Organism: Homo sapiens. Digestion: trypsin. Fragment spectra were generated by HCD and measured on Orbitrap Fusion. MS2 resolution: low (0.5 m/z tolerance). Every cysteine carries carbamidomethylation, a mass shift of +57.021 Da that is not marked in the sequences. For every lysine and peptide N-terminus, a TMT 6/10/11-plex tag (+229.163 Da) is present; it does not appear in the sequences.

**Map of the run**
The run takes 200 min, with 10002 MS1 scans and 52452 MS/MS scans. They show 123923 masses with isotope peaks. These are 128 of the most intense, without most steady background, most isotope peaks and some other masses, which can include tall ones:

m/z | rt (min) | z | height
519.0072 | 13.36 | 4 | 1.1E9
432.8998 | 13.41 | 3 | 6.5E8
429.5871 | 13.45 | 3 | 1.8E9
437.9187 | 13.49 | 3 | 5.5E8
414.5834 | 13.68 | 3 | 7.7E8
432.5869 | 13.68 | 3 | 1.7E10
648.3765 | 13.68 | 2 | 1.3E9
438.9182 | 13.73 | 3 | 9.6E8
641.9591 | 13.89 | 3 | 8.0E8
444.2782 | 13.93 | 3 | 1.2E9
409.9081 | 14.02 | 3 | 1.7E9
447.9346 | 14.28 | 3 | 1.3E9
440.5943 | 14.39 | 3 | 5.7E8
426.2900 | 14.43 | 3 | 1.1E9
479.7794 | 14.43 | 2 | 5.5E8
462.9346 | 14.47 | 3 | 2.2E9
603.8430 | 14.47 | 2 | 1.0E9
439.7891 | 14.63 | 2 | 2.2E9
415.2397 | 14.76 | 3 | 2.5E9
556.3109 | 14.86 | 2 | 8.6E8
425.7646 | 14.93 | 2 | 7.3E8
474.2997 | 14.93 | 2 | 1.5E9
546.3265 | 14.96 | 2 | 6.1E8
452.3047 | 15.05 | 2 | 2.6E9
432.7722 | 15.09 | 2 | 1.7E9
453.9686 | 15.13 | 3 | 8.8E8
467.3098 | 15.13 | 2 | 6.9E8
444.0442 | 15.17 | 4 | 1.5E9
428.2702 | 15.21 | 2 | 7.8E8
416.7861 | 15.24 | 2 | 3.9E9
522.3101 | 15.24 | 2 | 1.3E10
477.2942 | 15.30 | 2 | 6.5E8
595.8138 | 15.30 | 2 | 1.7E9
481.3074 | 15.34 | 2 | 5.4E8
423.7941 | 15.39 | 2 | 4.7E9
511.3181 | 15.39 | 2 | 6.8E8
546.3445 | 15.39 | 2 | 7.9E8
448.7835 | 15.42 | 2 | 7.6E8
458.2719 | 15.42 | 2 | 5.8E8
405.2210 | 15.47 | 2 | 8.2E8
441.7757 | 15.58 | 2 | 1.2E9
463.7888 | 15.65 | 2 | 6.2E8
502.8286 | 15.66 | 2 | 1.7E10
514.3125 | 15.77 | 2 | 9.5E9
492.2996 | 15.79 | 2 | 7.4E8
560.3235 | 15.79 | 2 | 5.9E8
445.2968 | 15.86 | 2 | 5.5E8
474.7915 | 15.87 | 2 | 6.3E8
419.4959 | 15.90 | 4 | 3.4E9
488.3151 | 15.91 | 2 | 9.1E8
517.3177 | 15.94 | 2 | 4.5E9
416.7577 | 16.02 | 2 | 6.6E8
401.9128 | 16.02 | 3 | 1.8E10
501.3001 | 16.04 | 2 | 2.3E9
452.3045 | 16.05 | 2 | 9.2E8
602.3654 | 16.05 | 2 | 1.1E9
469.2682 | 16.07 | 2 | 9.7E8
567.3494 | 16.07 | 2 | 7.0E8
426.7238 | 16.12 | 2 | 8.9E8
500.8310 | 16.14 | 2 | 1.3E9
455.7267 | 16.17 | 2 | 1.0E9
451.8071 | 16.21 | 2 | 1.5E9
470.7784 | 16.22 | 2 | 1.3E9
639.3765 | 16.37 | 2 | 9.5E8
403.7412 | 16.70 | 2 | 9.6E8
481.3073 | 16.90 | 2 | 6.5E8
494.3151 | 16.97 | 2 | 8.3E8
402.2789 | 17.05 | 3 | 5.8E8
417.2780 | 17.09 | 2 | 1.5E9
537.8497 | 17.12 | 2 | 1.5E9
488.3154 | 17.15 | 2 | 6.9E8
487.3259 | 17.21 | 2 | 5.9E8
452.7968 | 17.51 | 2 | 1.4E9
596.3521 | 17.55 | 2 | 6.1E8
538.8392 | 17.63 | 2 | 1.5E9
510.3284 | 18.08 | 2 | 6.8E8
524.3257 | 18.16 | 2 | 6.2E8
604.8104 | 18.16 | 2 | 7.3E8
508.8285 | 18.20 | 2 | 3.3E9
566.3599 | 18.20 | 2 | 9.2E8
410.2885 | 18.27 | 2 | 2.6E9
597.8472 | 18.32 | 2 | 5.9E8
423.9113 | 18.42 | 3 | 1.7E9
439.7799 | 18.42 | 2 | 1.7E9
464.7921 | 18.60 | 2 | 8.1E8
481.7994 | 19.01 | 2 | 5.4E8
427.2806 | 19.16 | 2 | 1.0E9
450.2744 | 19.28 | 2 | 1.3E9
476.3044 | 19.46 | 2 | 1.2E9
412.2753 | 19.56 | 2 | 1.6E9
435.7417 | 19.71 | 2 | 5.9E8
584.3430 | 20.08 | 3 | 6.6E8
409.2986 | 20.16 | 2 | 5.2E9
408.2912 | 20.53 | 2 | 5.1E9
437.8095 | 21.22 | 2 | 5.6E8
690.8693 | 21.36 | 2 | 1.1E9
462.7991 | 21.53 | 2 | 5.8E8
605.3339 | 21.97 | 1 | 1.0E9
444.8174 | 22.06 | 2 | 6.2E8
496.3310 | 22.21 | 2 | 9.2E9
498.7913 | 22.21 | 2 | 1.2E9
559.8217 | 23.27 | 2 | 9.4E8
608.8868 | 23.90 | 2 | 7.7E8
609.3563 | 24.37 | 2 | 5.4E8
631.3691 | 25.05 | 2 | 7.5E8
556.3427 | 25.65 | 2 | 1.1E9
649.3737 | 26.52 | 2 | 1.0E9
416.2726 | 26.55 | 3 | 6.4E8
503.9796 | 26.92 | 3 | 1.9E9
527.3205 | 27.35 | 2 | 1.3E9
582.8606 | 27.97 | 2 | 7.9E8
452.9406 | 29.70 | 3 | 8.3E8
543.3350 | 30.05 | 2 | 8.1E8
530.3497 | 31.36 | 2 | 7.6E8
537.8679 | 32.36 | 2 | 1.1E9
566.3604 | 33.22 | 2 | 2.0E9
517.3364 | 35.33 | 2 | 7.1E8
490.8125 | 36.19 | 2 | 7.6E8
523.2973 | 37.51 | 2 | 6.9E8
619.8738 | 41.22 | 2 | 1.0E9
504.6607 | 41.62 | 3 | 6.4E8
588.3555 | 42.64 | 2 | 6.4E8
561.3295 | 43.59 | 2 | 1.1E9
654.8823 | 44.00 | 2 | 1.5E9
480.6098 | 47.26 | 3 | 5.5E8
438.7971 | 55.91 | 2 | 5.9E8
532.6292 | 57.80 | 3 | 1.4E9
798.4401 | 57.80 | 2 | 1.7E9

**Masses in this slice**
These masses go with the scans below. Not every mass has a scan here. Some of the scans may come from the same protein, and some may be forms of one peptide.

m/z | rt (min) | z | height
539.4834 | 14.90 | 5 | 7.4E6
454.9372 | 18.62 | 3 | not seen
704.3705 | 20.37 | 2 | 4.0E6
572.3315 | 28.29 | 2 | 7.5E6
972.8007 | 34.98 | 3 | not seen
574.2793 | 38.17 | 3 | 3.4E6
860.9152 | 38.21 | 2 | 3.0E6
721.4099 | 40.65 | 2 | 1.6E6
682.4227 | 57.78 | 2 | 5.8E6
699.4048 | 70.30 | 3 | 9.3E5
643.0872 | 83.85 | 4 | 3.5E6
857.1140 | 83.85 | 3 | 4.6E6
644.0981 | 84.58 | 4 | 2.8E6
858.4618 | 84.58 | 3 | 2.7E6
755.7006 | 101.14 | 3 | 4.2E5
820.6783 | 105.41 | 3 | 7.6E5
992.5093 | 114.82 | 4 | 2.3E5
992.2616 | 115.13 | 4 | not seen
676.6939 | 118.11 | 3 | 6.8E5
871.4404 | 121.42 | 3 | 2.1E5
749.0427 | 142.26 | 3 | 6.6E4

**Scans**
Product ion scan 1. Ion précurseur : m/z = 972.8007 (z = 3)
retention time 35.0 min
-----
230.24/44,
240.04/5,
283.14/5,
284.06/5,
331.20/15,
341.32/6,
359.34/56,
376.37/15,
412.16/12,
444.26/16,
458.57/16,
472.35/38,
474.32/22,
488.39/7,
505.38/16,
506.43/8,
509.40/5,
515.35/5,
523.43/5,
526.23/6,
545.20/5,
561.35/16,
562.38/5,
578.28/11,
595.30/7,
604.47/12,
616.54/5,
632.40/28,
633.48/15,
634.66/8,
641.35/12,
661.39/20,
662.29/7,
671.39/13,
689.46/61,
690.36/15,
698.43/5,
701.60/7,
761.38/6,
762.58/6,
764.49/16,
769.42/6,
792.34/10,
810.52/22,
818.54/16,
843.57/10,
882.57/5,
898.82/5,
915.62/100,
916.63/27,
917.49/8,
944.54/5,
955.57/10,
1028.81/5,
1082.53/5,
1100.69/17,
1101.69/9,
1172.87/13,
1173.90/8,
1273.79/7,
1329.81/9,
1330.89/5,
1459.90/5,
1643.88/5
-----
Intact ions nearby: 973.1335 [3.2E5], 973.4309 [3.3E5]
Proposed peptides:
- EDSQPGEQNDQGETGSLPGQQEK, 99%
Peak labels: 376.37 = y1 | 505.38 = y2 | 633.48 = y3 | 761.38 = y4 | 818.54 = y5 | 915.62 = y6 | 458.57 = y6++ | 1172.87 = y9 | 1273.79 = y10 | 1459.90 = y12 | 359.34 = b1 | 474.32 = b2 | 561.35 = b3 | 689.46 = b4 | 843.57 = b6 | 1100.69 = b8 | 1329.81 = b10 | 1643.88 = b13 | 488.39 = y2-NH3 | 616.54 = y3-NH3 | 671.39 = b4-H2O | 769.42 = b5-NH3 | 955.57 = b7-NH3 | 1082.53 = b8-H2O | 661.39 = a4 | 944.54 = a7 | 562.38 = b3 M+1 | 634.66 = y3 M+1 | 690.36 = b4 M+1 | 916.63 = y6 M+1 | 1101.69 = b8 M+1 | 1173.90 = y9 M+1 | 1330.89 = b10 M+1

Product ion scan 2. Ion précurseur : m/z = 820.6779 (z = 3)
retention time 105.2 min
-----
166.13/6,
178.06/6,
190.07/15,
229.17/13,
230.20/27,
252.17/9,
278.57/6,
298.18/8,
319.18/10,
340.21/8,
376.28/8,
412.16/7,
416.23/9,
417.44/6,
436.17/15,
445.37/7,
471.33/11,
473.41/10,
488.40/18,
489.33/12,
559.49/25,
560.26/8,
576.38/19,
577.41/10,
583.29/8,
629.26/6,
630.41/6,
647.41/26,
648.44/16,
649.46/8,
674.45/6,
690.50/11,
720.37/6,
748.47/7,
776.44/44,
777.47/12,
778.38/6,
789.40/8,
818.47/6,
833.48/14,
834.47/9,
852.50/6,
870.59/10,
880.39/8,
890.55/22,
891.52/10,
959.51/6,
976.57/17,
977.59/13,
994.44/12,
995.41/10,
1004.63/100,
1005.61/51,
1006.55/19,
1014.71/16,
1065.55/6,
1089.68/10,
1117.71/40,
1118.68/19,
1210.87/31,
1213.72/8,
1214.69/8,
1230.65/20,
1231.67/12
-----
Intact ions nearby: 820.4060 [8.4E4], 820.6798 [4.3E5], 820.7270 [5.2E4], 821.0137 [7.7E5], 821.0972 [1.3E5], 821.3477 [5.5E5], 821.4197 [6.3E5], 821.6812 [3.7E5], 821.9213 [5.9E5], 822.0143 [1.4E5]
Proposed peptides:
- WCAEGGNLICCDFCHNAF, 99%
Peak labels: 166.13 = y1 | 488.40 = y4 | 648.44 = y5 | 576.38 = b2 | 647.41 = b3 | 833.48 = b5 | 890.55 = b6 | 1004.63 = b7 | 1117.71 = b8 | 471.33 = y4-NH3 | 1213.72 = b9-NH3 | 748.47 = a4 | 976.57 = a7 | 1089.68 = a8 | 1230.65 = b9 or y9 | 577.41 = b2 M+1 | 649.46 = y5 M+1 | 834.47 = b5 M+1 | 891.52 = b6 M+1 | 1005.61 = b7 M+1 | 1118.68 = b8 M+1

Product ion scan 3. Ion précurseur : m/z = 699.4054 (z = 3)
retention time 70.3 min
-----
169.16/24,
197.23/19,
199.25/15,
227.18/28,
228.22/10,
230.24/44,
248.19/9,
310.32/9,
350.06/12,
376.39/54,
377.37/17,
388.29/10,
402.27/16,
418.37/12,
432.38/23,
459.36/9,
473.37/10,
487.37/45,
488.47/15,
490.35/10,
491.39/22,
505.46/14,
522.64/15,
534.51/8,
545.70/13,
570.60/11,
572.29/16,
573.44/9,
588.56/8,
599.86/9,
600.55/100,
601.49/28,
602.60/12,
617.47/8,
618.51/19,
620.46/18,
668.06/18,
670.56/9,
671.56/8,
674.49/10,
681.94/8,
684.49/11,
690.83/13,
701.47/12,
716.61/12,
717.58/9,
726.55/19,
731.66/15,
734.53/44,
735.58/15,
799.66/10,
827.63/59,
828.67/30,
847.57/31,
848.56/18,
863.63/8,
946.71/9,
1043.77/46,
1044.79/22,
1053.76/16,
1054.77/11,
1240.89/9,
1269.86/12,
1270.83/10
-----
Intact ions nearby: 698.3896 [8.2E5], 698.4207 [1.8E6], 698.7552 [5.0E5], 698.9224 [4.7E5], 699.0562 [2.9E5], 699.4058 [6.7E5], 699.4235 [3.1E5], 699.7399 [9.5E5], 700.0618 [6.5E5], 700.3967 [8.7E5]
Proposed peptides:
- GTVIVQPEPVLNEDK, 99%
Peak labels: 376.39 = y1 | 491.39 = y2 | 620.46 = y3 | 734.53 = y4 | 847.57 = y5 | 946.71 = y6 | 1043.77 = y7 | 522.64 = y7++ | 1269.86 = y9 | 388.29 = b2 | 487.37 = b3 | 600.55 = b4 | 827.63 = b6 | 1053.76 = b8 | 681.94 = b11++ | 473.37 = y2-H2O | 459.36 = a3 | 799.66 = a6 | 377.37 = y1 M+1 | 488.47 = b3 M+1 | 601.49 = b4 M+1 | 735.58 = y4 M+1 | 828.67 = b6 M+1 | 848.56 = y5 M+1 | 1044.79 = y7 M+1 | 1054.77 = b8 M+1 | 1270.83 = y9 M+1

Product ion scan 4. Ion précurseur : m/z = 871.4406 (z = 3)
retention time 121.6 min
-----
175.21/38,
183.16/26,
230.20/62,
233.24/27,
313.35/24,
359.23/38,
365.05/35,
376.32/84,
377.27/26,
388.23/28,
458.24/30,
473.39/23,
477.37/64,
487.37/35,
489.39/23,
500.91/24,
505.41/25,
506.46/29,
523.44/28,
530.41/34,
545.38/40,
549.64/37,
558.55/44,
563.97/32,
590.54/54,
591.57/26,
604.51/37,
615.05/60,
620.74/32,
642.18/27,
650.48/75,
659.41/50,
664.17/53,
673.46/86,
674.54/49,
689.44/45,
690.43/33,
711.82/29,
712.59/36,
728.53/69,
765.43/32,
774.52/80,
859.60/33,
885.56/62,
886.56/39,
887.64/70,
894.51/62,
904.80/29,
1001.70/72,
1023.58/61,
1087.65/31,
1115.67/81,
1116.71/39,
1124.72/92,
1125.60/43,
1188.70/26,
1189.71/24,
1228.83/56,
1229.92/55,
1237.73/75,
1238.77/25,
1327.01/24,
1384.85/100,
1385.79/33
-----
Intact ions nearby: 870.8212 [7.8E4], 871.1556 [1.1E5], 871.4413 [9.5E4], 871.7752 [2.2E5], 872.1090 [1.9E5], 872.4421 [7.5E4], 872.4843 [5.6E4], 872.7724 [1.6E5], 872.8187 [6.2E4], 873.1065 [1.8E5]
Proposed peptides:
- SVNES[+27.9949]LNNLFITEEDYQALR, 90%
Peak labels: 175.21 = y1 | 359.23 = y3 | 487.37 = y4 | 650.48 = y5 | 765.43 = y6 | 894.51 = y7 | 1023.58 = y8 | 1124.72 = y9 | 1237.73 = y10 | 1384.85 = y11 | 530.41 = b3 | 659.41 = b4 | 774.52 = b5 | 887.64 = b6 | 1001.70 = b7 | 1115.67 = b8 | 1228.83 = b9 | 1116.71 = b8 M+1 | 1125.60 = y9 M+1 | 1238.77 = y10 M+1 | 1385.79 = y11 M+1

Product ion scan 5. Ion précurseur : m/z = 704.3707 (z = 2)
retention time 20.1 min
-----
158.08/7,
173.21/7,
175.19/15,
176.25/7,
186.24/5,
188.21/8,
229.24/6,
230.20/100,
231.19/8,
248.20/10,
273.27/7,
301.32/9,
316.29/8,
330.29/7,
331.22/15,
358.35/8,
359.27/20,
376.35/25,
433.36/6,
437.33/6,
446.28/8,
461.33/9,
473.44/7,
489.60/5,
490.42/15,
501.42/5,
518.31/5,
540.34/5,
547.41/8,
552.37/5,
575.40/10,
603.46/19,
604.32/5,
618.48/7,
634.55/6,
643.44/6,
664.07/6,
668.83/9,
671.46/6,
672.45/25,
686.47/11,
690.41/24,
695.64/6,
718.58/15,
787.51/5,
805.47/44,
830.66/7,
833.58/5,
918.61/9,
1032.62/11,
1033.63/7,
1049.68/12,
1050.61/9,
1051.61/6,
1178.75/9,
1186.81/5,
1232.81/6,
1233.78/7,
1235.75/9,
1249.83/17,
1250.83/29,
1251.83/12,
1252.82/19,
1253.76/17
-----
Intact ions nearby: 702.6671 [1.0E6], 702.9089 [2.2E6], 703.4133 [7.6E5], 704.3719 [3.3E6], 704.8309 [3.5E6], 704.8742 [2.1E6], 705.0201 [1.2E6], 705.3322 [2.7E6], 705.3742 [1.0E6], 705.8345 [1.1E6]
Proposed peptides:
- ESEDDLNK, 99%
Peak labels: 376.35 = y1 | 490.42 = y2 | 603.46 = y3 | 718.58 = y4 | 833.58 = y5 | 1049.68 = y7 | 359.27 = b1 | 446.28 = b2 | 575.40 = b3 | 690.41 = b4 | 805.47 = b5 | 918.61 = b6 | 1032.62 = b7 | 358.35 = y1-H2O | 473.44 = y2-NH3 | 672.45 = b4-H2O | 787.51 = b5-H2O | 331.22 = a1 | 547.41 = a3 | 695.64 = parent-H2O++ | 604.32 = y3 M+1 | 1033.63 = b7 M+1 | 1050.61 = y7 M+1

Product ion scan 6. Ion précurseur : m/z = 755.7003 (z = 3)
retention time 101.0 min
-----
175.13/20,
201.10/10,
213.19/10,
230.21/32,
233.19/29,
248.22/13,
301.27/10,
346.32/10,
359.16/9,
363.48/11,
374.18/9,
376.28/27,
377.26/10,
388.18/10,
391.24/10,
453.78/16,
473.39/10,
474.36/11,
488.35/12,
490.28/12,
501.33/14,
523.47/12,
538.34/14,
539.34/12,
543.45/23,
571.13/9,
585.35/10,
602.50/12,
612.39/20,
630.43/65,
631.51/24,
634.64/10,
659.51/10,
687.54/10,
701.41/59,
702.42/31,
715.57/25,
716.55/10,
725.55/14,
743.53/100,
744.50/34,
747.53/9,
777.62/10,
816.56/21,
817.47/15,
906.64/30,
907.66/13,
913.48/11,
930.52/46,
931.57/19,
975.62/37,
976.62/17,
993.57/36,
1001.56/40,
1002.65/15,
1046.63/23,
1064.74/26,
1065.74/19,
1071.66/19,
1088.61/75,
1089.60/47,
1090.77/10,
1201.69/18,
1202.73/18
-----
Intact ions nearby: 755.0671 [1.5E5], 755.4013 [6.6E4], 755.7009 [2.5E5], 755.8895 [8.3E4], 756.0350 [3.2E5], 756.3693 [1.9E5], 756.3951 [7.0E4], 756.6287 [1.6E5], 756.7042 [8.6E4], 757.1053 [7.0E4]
Proposed peptides:
- PSESIYSALSANDYFSER, 99%
Peak labels: 175.13 = y1 | 391.24 = y3 | 538.34 = y4 | 701.41 = y5 | 816.56 = y6 | 930.52 = y7 | 1001.56 = y8 | 501.33 = y8++ | 1088.61 = y9 | 1201.69 = y10 | 543.45 = b3 | 630.43 = b4 | 743.53 = b5 | 906.64 = b6 | 993.57 = b7 | 1064.74 = b8 | 913.48 = y7-NH3 | 612.39 = b4-H2O | 975.62 = b7-H2O | 659.51 = b11-H2O++ | 602.50 = a4 | 715.57 = a5 | 725.55 = b5-H2O or b12++ | 631.51 = b4 M+1 | 702.42 = y5 M+1 | 744.50 = b5 M+1 | 907.66 = b6 M+1 | 931.57 = y7 M+1 | 976.62 = b7-H2O M+1 | 1002.65 = y8 M+1 | 1065.74 = b8 M+1 | 1089.60 = y9 M+1

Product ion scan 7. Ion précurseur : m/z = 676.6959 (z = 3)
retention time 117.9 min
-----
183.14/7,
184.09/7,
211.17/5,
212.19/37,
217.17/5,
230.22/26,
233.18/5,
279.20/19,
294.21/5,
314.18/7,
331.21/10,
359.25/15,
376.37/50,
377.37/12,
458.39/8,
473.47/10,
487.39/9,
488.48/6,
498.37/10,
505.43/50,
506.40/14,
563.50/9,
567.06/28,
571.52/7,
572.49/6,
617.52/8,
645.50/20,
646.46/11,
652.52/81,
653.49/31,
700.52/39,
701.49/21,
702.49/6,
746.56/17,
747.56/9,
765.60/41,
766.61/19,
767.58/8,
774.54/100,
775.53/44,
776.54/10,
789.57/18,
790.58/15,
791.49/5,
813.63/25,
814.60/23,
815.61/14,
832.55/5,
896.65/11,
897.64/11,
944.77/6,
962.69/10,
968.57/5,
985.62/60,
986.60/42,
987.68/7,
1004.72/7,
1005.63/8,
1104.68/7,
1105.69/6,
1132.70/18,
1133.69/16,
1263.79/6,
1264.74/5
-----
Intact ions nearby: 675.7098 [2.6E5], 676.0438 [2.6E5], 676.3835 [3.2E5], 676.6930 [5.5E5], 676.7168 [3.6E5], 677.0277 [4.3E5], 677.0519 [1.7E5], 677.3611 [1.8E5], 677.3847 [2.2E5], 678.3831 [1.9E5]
Proposed peptides:
- PGGGFEPNFMLFEK, 99%
Peak labels: 376.37 = y1 | 505.43 = y2 | 652.52 = y3 | 765.60 = y4 | 896.65 = y5 | 498.37 = b4 | 645.50 = b5 | 774.54 = b6 | 985.62 = b8 | 1132.70 = b9 | 567.06 = b9++ | 1263.79 = b10 | 487.39 = y2-H2O | 968.57 = b8-NH3 | 617.52 = a5 | 746.56 = a6 | 377.37 = y1 M+1 | 506.40 = y2 M+1 | 646.46 = b5 M+1 | 653.49 = y3 M+1 | 766.61 = y4 M+1 | 775.53 = b6 M+1 | 986.60 = b8 M+1 | 1133.69 = b9 M+1 | 1264.74 = b10 M+1

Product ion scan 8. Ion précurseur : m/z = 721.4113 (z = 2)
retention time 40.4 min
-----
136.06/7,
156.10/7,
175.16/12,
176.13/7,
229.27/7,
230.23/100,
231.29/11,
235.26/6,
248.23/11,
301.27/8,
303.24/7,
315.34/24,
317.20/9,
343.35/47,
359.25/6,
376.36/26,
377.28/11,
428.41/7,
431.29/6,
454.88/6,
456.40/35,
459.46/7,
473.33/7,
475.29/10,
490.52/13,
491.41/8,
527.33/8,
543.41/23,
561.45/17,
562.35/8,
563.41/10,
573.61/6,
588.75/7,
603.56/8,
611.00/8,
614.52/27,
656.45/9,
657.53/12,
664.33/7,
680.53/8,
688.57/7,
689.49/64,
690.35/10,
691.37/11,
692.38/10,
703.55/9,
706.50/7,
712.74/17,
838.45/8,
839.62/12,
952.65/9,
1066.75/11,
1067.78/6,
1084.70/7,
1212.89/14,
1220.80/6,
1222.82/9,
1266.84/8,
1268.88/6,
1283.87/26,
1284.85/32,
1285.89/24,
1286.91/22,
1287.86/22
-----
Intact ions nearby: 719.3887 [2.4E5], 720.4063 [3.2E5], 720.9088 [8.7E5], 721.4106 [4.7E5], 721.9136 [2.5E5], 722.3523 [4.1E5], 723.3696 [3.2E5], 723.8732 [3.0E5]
Proposed peptides:
- SGTSEFLNK selected as M+1, 85%
Peak labels: 376.36 = y1 | 490.52 = y2 | 603.56 = y3 | 317.20 = b1 | 475.29 = b3 | 691.37 = b5 | 838.45 = b6 | 359.25 = y1-NH3 | 473.33 = y2-NH3 | 431.29 = y5-H2O++

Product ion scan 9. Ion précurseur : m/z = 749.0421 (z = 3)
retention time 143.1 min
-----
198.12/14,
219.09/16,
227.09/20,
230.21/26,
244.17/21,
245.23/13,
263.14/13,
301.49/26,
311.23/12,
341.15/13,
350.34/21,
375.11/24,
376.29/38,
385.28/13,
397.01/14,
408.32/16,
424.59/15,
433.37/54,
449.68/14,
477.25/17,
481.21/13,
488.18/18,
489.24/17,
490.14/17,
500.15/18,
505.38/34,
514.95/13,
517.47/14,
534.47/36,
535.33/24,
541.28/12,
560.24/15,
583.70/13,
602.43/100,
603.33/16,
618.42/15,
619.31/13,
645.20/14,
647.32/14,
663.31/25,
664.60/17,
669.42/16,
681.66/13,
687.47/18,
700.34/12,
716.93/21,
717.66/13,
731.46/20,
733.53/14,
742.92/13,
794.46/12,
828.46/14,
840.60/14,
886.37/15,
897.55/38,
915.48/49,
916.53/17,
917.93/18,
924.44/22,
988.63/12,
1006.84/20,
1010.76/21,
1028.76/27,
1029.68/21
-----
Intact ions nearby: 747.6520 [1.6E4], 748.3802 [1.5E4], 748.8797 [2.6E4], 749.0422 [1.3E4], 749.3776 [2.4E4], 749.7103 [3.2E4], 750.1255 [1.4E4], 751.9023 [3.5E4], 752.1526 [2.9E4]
Proposed peptides:
- GSLDPESIFEM[+15.9949]METGK, 90%
- GSLDPESIFEMM[+15.9949]ETGK, 10%
Peak labels for the leading candidate: 376.29 = y1 | 433.37 = y2 | 534.47 = y3 | 663.31 = y4 | 794.46 = y5 | 602.43 = b4 | 828.46 = b6 | 915.48 = b7 | 1028.76 = b8 | 514.95 = b8++ | 897.55 = b7-H2O | 603.33 = b4 M+1 | 916.53 = b7 M+1 | 1029.68 = b8 M+1

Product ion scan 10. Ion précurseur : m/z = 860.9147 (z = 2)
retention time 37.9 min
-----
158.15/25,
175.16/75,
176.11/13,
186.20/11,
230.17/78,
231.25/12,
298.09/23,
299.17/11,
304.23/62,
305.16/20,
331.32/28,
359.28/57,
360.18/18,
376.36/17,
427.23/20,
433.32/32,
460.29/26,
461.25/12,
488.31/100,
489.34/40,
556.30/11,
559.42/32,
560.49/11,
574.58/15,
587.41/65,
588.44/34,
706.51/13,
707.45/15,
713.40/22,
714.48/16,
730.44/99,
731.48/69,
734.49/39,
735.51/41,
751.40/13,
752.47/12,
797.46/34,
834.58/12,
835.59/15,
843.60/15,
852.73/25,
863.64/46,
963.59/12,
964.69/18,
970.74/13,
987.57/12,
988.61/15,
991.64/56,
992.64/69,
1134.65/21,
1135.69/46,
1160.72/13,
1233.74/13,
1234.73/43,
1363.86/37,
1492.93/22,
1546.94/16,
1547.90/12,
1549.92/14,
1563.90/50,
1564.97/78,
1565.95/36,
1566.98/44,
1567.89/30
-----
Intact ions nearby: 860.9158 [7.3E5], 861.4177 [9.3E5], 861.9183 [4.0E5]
Proposed peptides:
- EEVFQEPAEEER, 99%
Peak labels: 175.16 = y1 | 304.23 = y2 | 433.32 = y3 | 730.44 = y6 | 987.57 = y8 | 1134.65 = y9 | 1233.74 = y10 | 359.28 = b1 | 488.31 = b2 | 587.41 = b3 | 734.49 = b4 | 991.64 = b6 | 1546.94 = b11 | 158.15 = y1-NH3 | 713.40 = y6-NH3 | 331.32 = a1 | 460.29 = a2 | 559.42 = a3 | 706.51 = a4 | 834.58 = a5 | 963.59 = a6 | 360.18 = b1 M+1 | 489.34 = b2 M+1 | 1547.90 = b11 M+1

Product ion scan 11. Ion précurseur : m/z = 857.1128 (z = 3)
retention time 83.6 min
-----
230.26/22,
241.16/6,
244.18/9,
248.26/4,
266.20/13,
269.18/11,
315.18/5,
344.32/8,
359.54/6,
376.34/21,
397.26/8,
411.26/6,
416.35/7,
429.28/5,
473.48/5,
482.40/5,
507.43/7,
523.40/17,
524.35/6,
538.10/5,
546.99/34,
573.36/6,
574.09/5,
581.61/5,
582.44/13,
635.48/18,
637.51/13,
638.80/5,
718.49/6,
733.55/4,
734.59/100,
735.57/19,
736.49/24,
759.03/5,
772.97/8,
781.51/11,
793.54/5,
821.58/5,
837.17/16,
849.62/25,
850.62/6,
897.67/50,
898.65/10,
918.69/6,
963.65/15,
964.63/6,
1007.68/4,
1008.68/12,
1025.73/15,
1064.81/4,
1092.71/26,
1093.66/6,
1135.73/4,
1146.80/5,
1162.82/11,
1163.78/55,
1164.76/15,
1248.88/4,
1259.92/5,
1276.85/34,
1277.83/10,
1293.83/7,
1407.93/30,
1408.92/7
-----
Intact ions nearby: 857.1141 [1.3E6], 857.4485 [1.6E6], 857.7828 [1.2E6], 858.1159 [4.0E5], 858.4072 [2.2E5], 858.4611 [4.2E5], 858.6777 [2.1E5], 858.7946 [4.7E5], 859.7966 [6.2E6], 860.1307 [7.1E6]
Proposed peptides:
- NYQTLNEAIMHQYPNFK, 99%
Peak labels: 376.34 = y1 | 523.40 = y2 | 637.51 = y3 | 734.59 = y4 | 897.67 = y5 | 1025.73 = y6 | 1162.82 = y7 | 1293.83 = y8 | 344.32 = b1 | 507.43 = b2 | 635.48 = b3 | 736.49 = b4 | 849.62 = b5 | 963.65 = b6 | 1092.71 = b7 | 546.99 = b7++ | 1163.78 = b8 | 582.44 = b8++ | 1276.85 = b9 | 1407.93 = b10 | 772.97 = b11++ | 837.17 = b12++ | 918.69 = b13++ | 1007.68 = y6-H2O | 1008.68 = y6-NH3 | 718.49 = b4-H2O | 1146.80 = b8-NH3 | 821.58 = a5 | 524.35 = y2 M+1 | 735.57 = y4 M+1 | 850.62 = b5 M+1 | 898.65 = y5 M+1 | 964.63 = b6 M+1 | 1093.66 = b7 M+1 | 1164.76 = b8 M+1 | 1277.83 = b9 M+1 | 1408.92 = b10 M+1

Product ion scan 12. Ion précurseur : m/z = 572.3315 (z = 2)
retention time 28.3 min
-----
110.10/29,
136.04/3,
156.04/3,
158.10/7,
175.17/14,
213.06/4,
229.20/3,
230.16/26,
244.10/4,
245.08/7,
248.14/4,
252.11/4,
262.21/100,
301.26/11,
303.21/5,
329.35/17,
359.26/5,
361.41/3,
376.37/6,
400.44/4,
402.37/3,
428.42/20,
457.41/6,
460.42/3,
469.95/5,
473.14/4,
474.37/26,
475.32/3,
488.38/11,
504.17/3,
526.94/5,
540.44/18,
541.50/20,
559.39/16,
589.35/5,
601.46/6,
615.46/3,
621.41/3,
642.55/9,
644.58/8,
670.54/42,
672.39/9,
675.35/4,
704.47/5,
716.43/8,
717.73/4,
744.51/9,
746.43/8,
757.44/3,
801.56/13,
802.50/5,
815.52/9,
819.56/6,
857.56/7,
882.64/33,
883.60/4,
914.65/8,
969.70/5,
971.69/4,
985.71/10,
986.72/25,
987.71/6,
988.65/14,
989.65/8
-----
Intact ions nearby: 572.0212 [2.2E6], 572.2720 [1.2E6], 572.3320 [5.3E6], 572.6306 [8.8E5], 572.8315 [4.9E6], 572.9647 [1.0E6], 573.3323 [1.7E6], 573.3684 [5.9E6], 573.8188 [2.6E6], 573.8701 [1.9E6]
Proposed peptides:
- VVLEPDSR, 99%
Peak labels: 175.17 = y1 | 262.21 = y2 | 474.37 = y4 | 716.43 = y6 | 815.52 = y7 | 329.35 = b1 | 428.42 = b2 | 541.50 = b3 | 670.54 = b4 | 882.64 = b6 | 969.70 = b7 | 158.10 = y1-NH3 | 301.26 = a1 | 400.44 = a2 | 642.55 = a4 | 475.32 = y4 M+1 | 883.60 = b6 M+1

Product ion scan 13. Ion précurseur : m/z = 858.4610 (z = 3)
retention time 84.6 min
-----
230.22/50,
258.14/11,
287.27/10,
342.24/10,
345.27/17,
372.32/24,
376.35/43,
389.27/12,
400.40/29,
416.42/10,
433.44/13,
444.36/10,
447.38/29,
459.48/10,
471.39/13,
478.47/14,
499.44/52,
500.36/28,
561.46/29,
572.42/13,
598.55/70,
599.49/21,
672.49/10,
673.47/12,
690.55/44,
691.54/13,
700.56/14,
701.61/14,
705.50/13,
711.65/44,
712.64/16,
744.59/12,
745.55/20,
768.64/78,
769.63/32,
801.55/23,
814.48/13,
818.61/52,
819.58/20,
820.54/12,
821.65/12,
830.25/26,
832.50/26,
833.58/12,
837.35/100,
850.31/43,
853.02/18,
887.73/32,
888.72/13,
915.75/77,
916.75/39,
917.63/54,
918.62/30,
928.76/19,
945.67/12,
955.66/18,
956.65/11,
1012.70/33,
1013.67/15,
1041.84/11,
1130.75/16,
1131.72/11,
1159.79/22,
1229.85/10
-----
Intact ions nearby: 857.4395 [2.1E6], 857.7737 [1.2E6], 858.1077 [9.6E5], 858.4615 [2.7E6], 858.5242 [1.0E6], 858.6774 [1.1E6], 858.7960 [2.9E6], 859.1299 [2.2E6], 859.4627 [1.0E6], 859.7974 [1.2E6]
Proposed peptides:
- GLVVLGFPCNQFGHQENAK, 99%
Peak labels: 376.35 = y1 | 447.38 = y2 | 561.46 = y3 | 690.55 = y4 | 818.61 = y5 | 955.66 = y6 | 478.47 = y6++ | 1012.70 = y7 | 1159.79 = y8 | 830.25 = y12++ | 287.27 = b1 | 400.40 = b2 | 499.44 = b3 | 598.55 = b4 | 711.65 = b5 | 768.64 = b6 | 915.75 = b7 | 672.49 = y4-H2O | 673.47 = y4-NH3 | 372.32 = a2 | 471.39 = a3 | 887.73 = a7 | 599.49 = b4 M+1 | 691.54 = y4 M+1 | 712.64 = b5 M+1 | 769.63 = b6 M+1 | 819.58 = y5 M+1 | 916.75 = b7 M+1 | 956.65 = y6 M+1 | 1013.67 = y7 M+1

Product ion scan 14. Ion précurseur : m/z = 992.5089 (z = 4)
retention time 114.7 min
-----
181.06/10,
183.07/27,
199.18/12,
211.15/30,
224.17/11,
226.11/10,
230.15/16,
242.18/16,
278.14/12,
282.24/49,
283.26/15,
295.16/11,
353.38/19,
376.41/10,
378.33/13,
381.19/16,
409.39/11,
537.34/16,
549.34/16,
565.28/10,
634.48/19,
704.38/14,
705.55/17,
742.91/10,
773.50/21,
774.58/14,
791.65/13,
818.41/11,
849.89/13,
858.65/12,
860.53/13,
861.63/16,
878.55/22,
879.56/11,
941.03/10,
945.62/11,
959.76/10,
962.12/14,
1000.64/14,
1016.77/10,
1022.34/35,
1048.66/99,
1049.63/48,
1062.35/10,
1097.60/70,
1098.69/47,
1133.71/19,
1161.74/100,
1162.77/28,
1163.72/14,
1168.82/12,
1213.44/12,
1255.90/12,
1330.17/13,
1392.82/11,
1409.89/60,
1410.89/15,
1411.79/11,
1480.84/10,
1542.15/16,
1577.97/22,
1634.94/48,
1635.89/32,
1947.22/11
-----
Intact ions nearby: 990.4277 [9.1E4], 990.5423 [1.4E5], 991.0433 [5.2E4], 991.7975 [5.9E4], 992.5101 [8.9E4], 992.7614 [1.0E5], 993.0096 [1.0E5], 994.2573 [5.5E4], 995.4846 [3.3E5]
Proposed peptides:
- ENSGSSSIGIPIAVPTPSPPTIGPAPGSAPGSQYGTMTR selected as M+1, 90%
Peak labels: 565.28 = y5 | 1000.64 = y9 | 1097.60 = y10 | 549.34 = y10++ | 1168.82 = y11 | 1409.89 = y14 | 705.55 = y14++ | 1480.84 = y15 | 1577.97 = y16 | 1634.94 = y17 | 1022.34 = y21++ | 1213.44 = y25++ | 704.38 = b5 | 878.55 = b7 | 1048.66 = b9 | 1161.74 = b10 | 1392.82 = y14-NH3 | 773.50 = b6-H2O | 860.53 = b7-H2O | 1133.71 = a10 | 879.56 = b7 M+1 | 1049.63 = b9 M+1 | 1098.69 = y10 M+1 | 1162.77 = b10 M+1 | 1410.89 = y14 M+1 | 1635.89 = y17 M+1

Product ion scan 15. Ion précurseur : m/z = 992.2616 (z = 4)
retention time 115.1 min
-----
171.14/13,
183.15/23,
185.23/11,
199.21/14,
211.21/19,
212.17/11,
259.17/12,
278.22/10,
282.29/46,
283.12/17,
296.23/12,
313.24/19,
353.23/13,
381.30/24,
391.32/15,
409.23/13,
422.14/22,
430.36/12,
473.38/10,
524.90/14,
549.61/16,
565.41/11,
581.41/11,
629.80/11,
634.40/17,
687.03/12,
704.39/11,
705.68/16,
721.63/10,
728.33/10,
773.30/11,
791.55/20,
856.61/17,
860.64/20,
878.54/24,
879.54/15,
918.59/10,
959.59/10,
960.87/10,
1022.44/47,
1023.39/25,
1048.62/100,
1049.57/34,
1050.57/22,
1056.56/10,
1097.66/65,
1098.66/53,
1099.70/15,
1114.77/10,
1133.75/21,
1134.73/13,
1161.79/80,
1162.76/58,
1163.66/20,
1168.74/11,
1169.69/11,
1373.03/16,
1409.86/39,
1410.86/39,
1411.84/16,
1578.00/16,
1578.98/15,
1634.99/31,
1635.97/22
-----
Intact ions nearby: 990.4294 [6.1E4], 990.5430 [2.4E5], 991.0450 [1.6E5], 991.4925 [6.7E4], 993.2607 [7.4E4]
Proposed peptides:
- ENSGSSSIGIPIAVPTPSPPTIGPAPGSAPGSQYGTMTR, 90%
Peak labels: 565.41 = y5 | 856.61 = y7 | 1097.66 = y10 | 549.61 = y10++ | 1168.74 = y11 | 1409.86 = y14 | 705.68 = y14++ | 1578.00 = y16 | 1634.99 = y17 | 1022.44 = y21++ | 473.38 = b2 | 704.39 = b5 | 791.55 = b6 | 878.54 = b7 | 1048.62 = b9 | 524.90 = b9++ | 1161.79 = b10 | 860.64 = b7-H2O | 1133.75 = a10 | 879.54 = b7 M+1 | 1049.57 = b9 M+1 | 1098.66 = y10 M+1 | 1162.76 = b10 M+1 | 1410.86 = y14 M+1 | 1578.98 = y16 M+1 | 1635.97 = y17 M+1

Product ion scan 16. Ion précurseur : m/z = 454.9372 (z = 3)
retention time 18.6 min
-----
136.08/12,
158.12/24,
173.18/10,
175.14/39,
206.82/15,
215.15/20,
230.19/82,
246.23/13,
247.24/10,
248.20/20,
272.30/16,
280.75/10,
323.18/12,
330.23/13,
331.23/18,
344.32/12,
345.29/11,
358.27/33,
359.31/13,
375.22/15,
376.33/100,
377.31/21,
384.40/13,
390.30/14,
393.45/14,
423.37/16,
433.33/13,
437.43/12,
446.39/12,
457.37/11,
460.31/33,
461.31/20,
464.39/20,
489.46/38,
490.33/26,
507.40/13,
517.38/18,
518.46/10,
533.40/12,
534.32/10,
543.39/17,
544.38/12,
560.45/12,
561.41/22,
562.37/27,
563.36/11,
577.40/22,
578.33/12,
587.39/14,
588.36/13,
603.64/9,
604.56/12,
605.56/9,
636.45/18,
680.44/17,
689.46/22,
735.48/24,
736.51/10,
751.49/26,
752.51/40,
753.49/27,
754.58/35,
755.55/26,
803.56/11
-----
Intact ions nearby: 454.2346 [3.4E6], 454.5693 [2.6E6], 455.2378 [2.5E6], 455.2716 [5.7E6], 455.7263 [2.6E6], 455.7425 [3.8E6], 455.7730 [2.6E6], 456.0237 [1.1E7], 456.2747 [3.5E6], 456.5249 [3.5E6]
Proposed peptides:
- TETQNALK, 99%
Peak labels: 376.33 = y1 | 489.46 = y2 | 560.45 = y3 | 331.23 = b1 | 460.31 = b2 | 561.41 = b3 | 689.46 = b4 | 803.56 = b5 | 358.27 = y1-H2O | 533.40 = a3 | 543.39 = b3-H2O or y3-NH3 | 377.31 = y1 M+1

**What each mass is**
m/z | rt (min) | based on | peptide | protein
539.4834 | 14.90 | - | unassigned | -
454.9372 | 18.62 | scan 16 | TETQNALK | ATRX
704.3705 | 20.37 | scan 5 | ESEDDLNK | HTATSF1
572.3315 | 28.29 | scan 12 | VVLEPDSR | RBM27
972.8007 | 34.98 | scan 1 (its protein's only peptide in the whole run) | EDSQPGEQNDQGETGSLPGQQEK | ZBTB40 (rests on one peptide)
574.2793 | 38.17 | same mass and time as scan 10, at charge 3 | EEVFQEPAEEER | RBM27
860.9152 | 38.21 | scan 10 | EEVFQEPAEEER | RBM27
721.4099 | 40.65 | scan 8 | SGTSEFLNK selected as M+1 | HSP90B1
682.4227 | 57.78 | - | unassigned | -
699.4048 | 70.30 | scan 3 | GTVIVQPEPVLNEDK | ATRX
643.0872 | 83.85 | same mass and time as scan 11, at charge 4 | NYQTLNEAIMHQYPNFK | FAM111B
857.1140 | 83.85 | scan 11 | NYQTLNEAIMHQYPNFK | FAM111B
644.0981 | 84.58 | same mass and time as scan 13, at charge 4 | GLVVLGFPCNQFGHQENAK | GPX1
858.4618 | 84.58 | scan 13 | GLVVLGFPCNQFGHQENAK | GPX1
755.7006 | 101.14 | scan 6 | PSESIYSALSANDYFSER | FAM111B
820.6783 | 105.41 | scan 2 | WCAEGGNLICCDFCHNAF | ATRX
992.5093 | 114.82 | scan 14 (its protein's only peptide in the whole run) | ENSGSSSIGIPIAVPTPSPPTIGPAPGSAPGSQYGTMTR selected as M+1 | ABI1 (rests on one peptide)
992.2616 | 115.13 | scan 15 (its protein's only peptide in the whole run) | ENSGSSSIGIPIAVPTPSPPTIGPAPGSAPGSQYGTMTR | ABI1 (rests on one peptide)
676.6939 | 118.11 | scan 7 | PGGGFEPNFMLFEK | GPX1
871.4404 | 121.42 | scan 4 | SVNES[+27.9949]LNNLFITEEDYQALR | CLTC
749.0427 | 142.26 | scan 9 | GSLDPESIFEM[+15.9949]METGK (site uncertain) | EXOSC7

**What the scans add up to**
- Scans 2, 3 and 16: 3 peptides of Transcriptional regulator ATRX (ATRX, P46100). These scans cover residues 124-138, 222-239 and 1491-1498 of its 2492 residues.
- Scans 6 and 11: 2 peptides of Serine protease FAM111B (FAM111B, Q6SJ93). These scans cover residues 103-120 and 390-406 of its 734 residues.
- Scans 7 and 13: 2 peptides of Glutathione peroxidase 1 (GPX1, P07203). These scans cover residues 70-88 and 101-114 of its 203 residues.
- Scans 10 and 12: 2 peptides of RNA-binding protein 27 (RBM27, Q9P2N5). These scans cover residues 100-111 and 554-561 of its 1060 residues.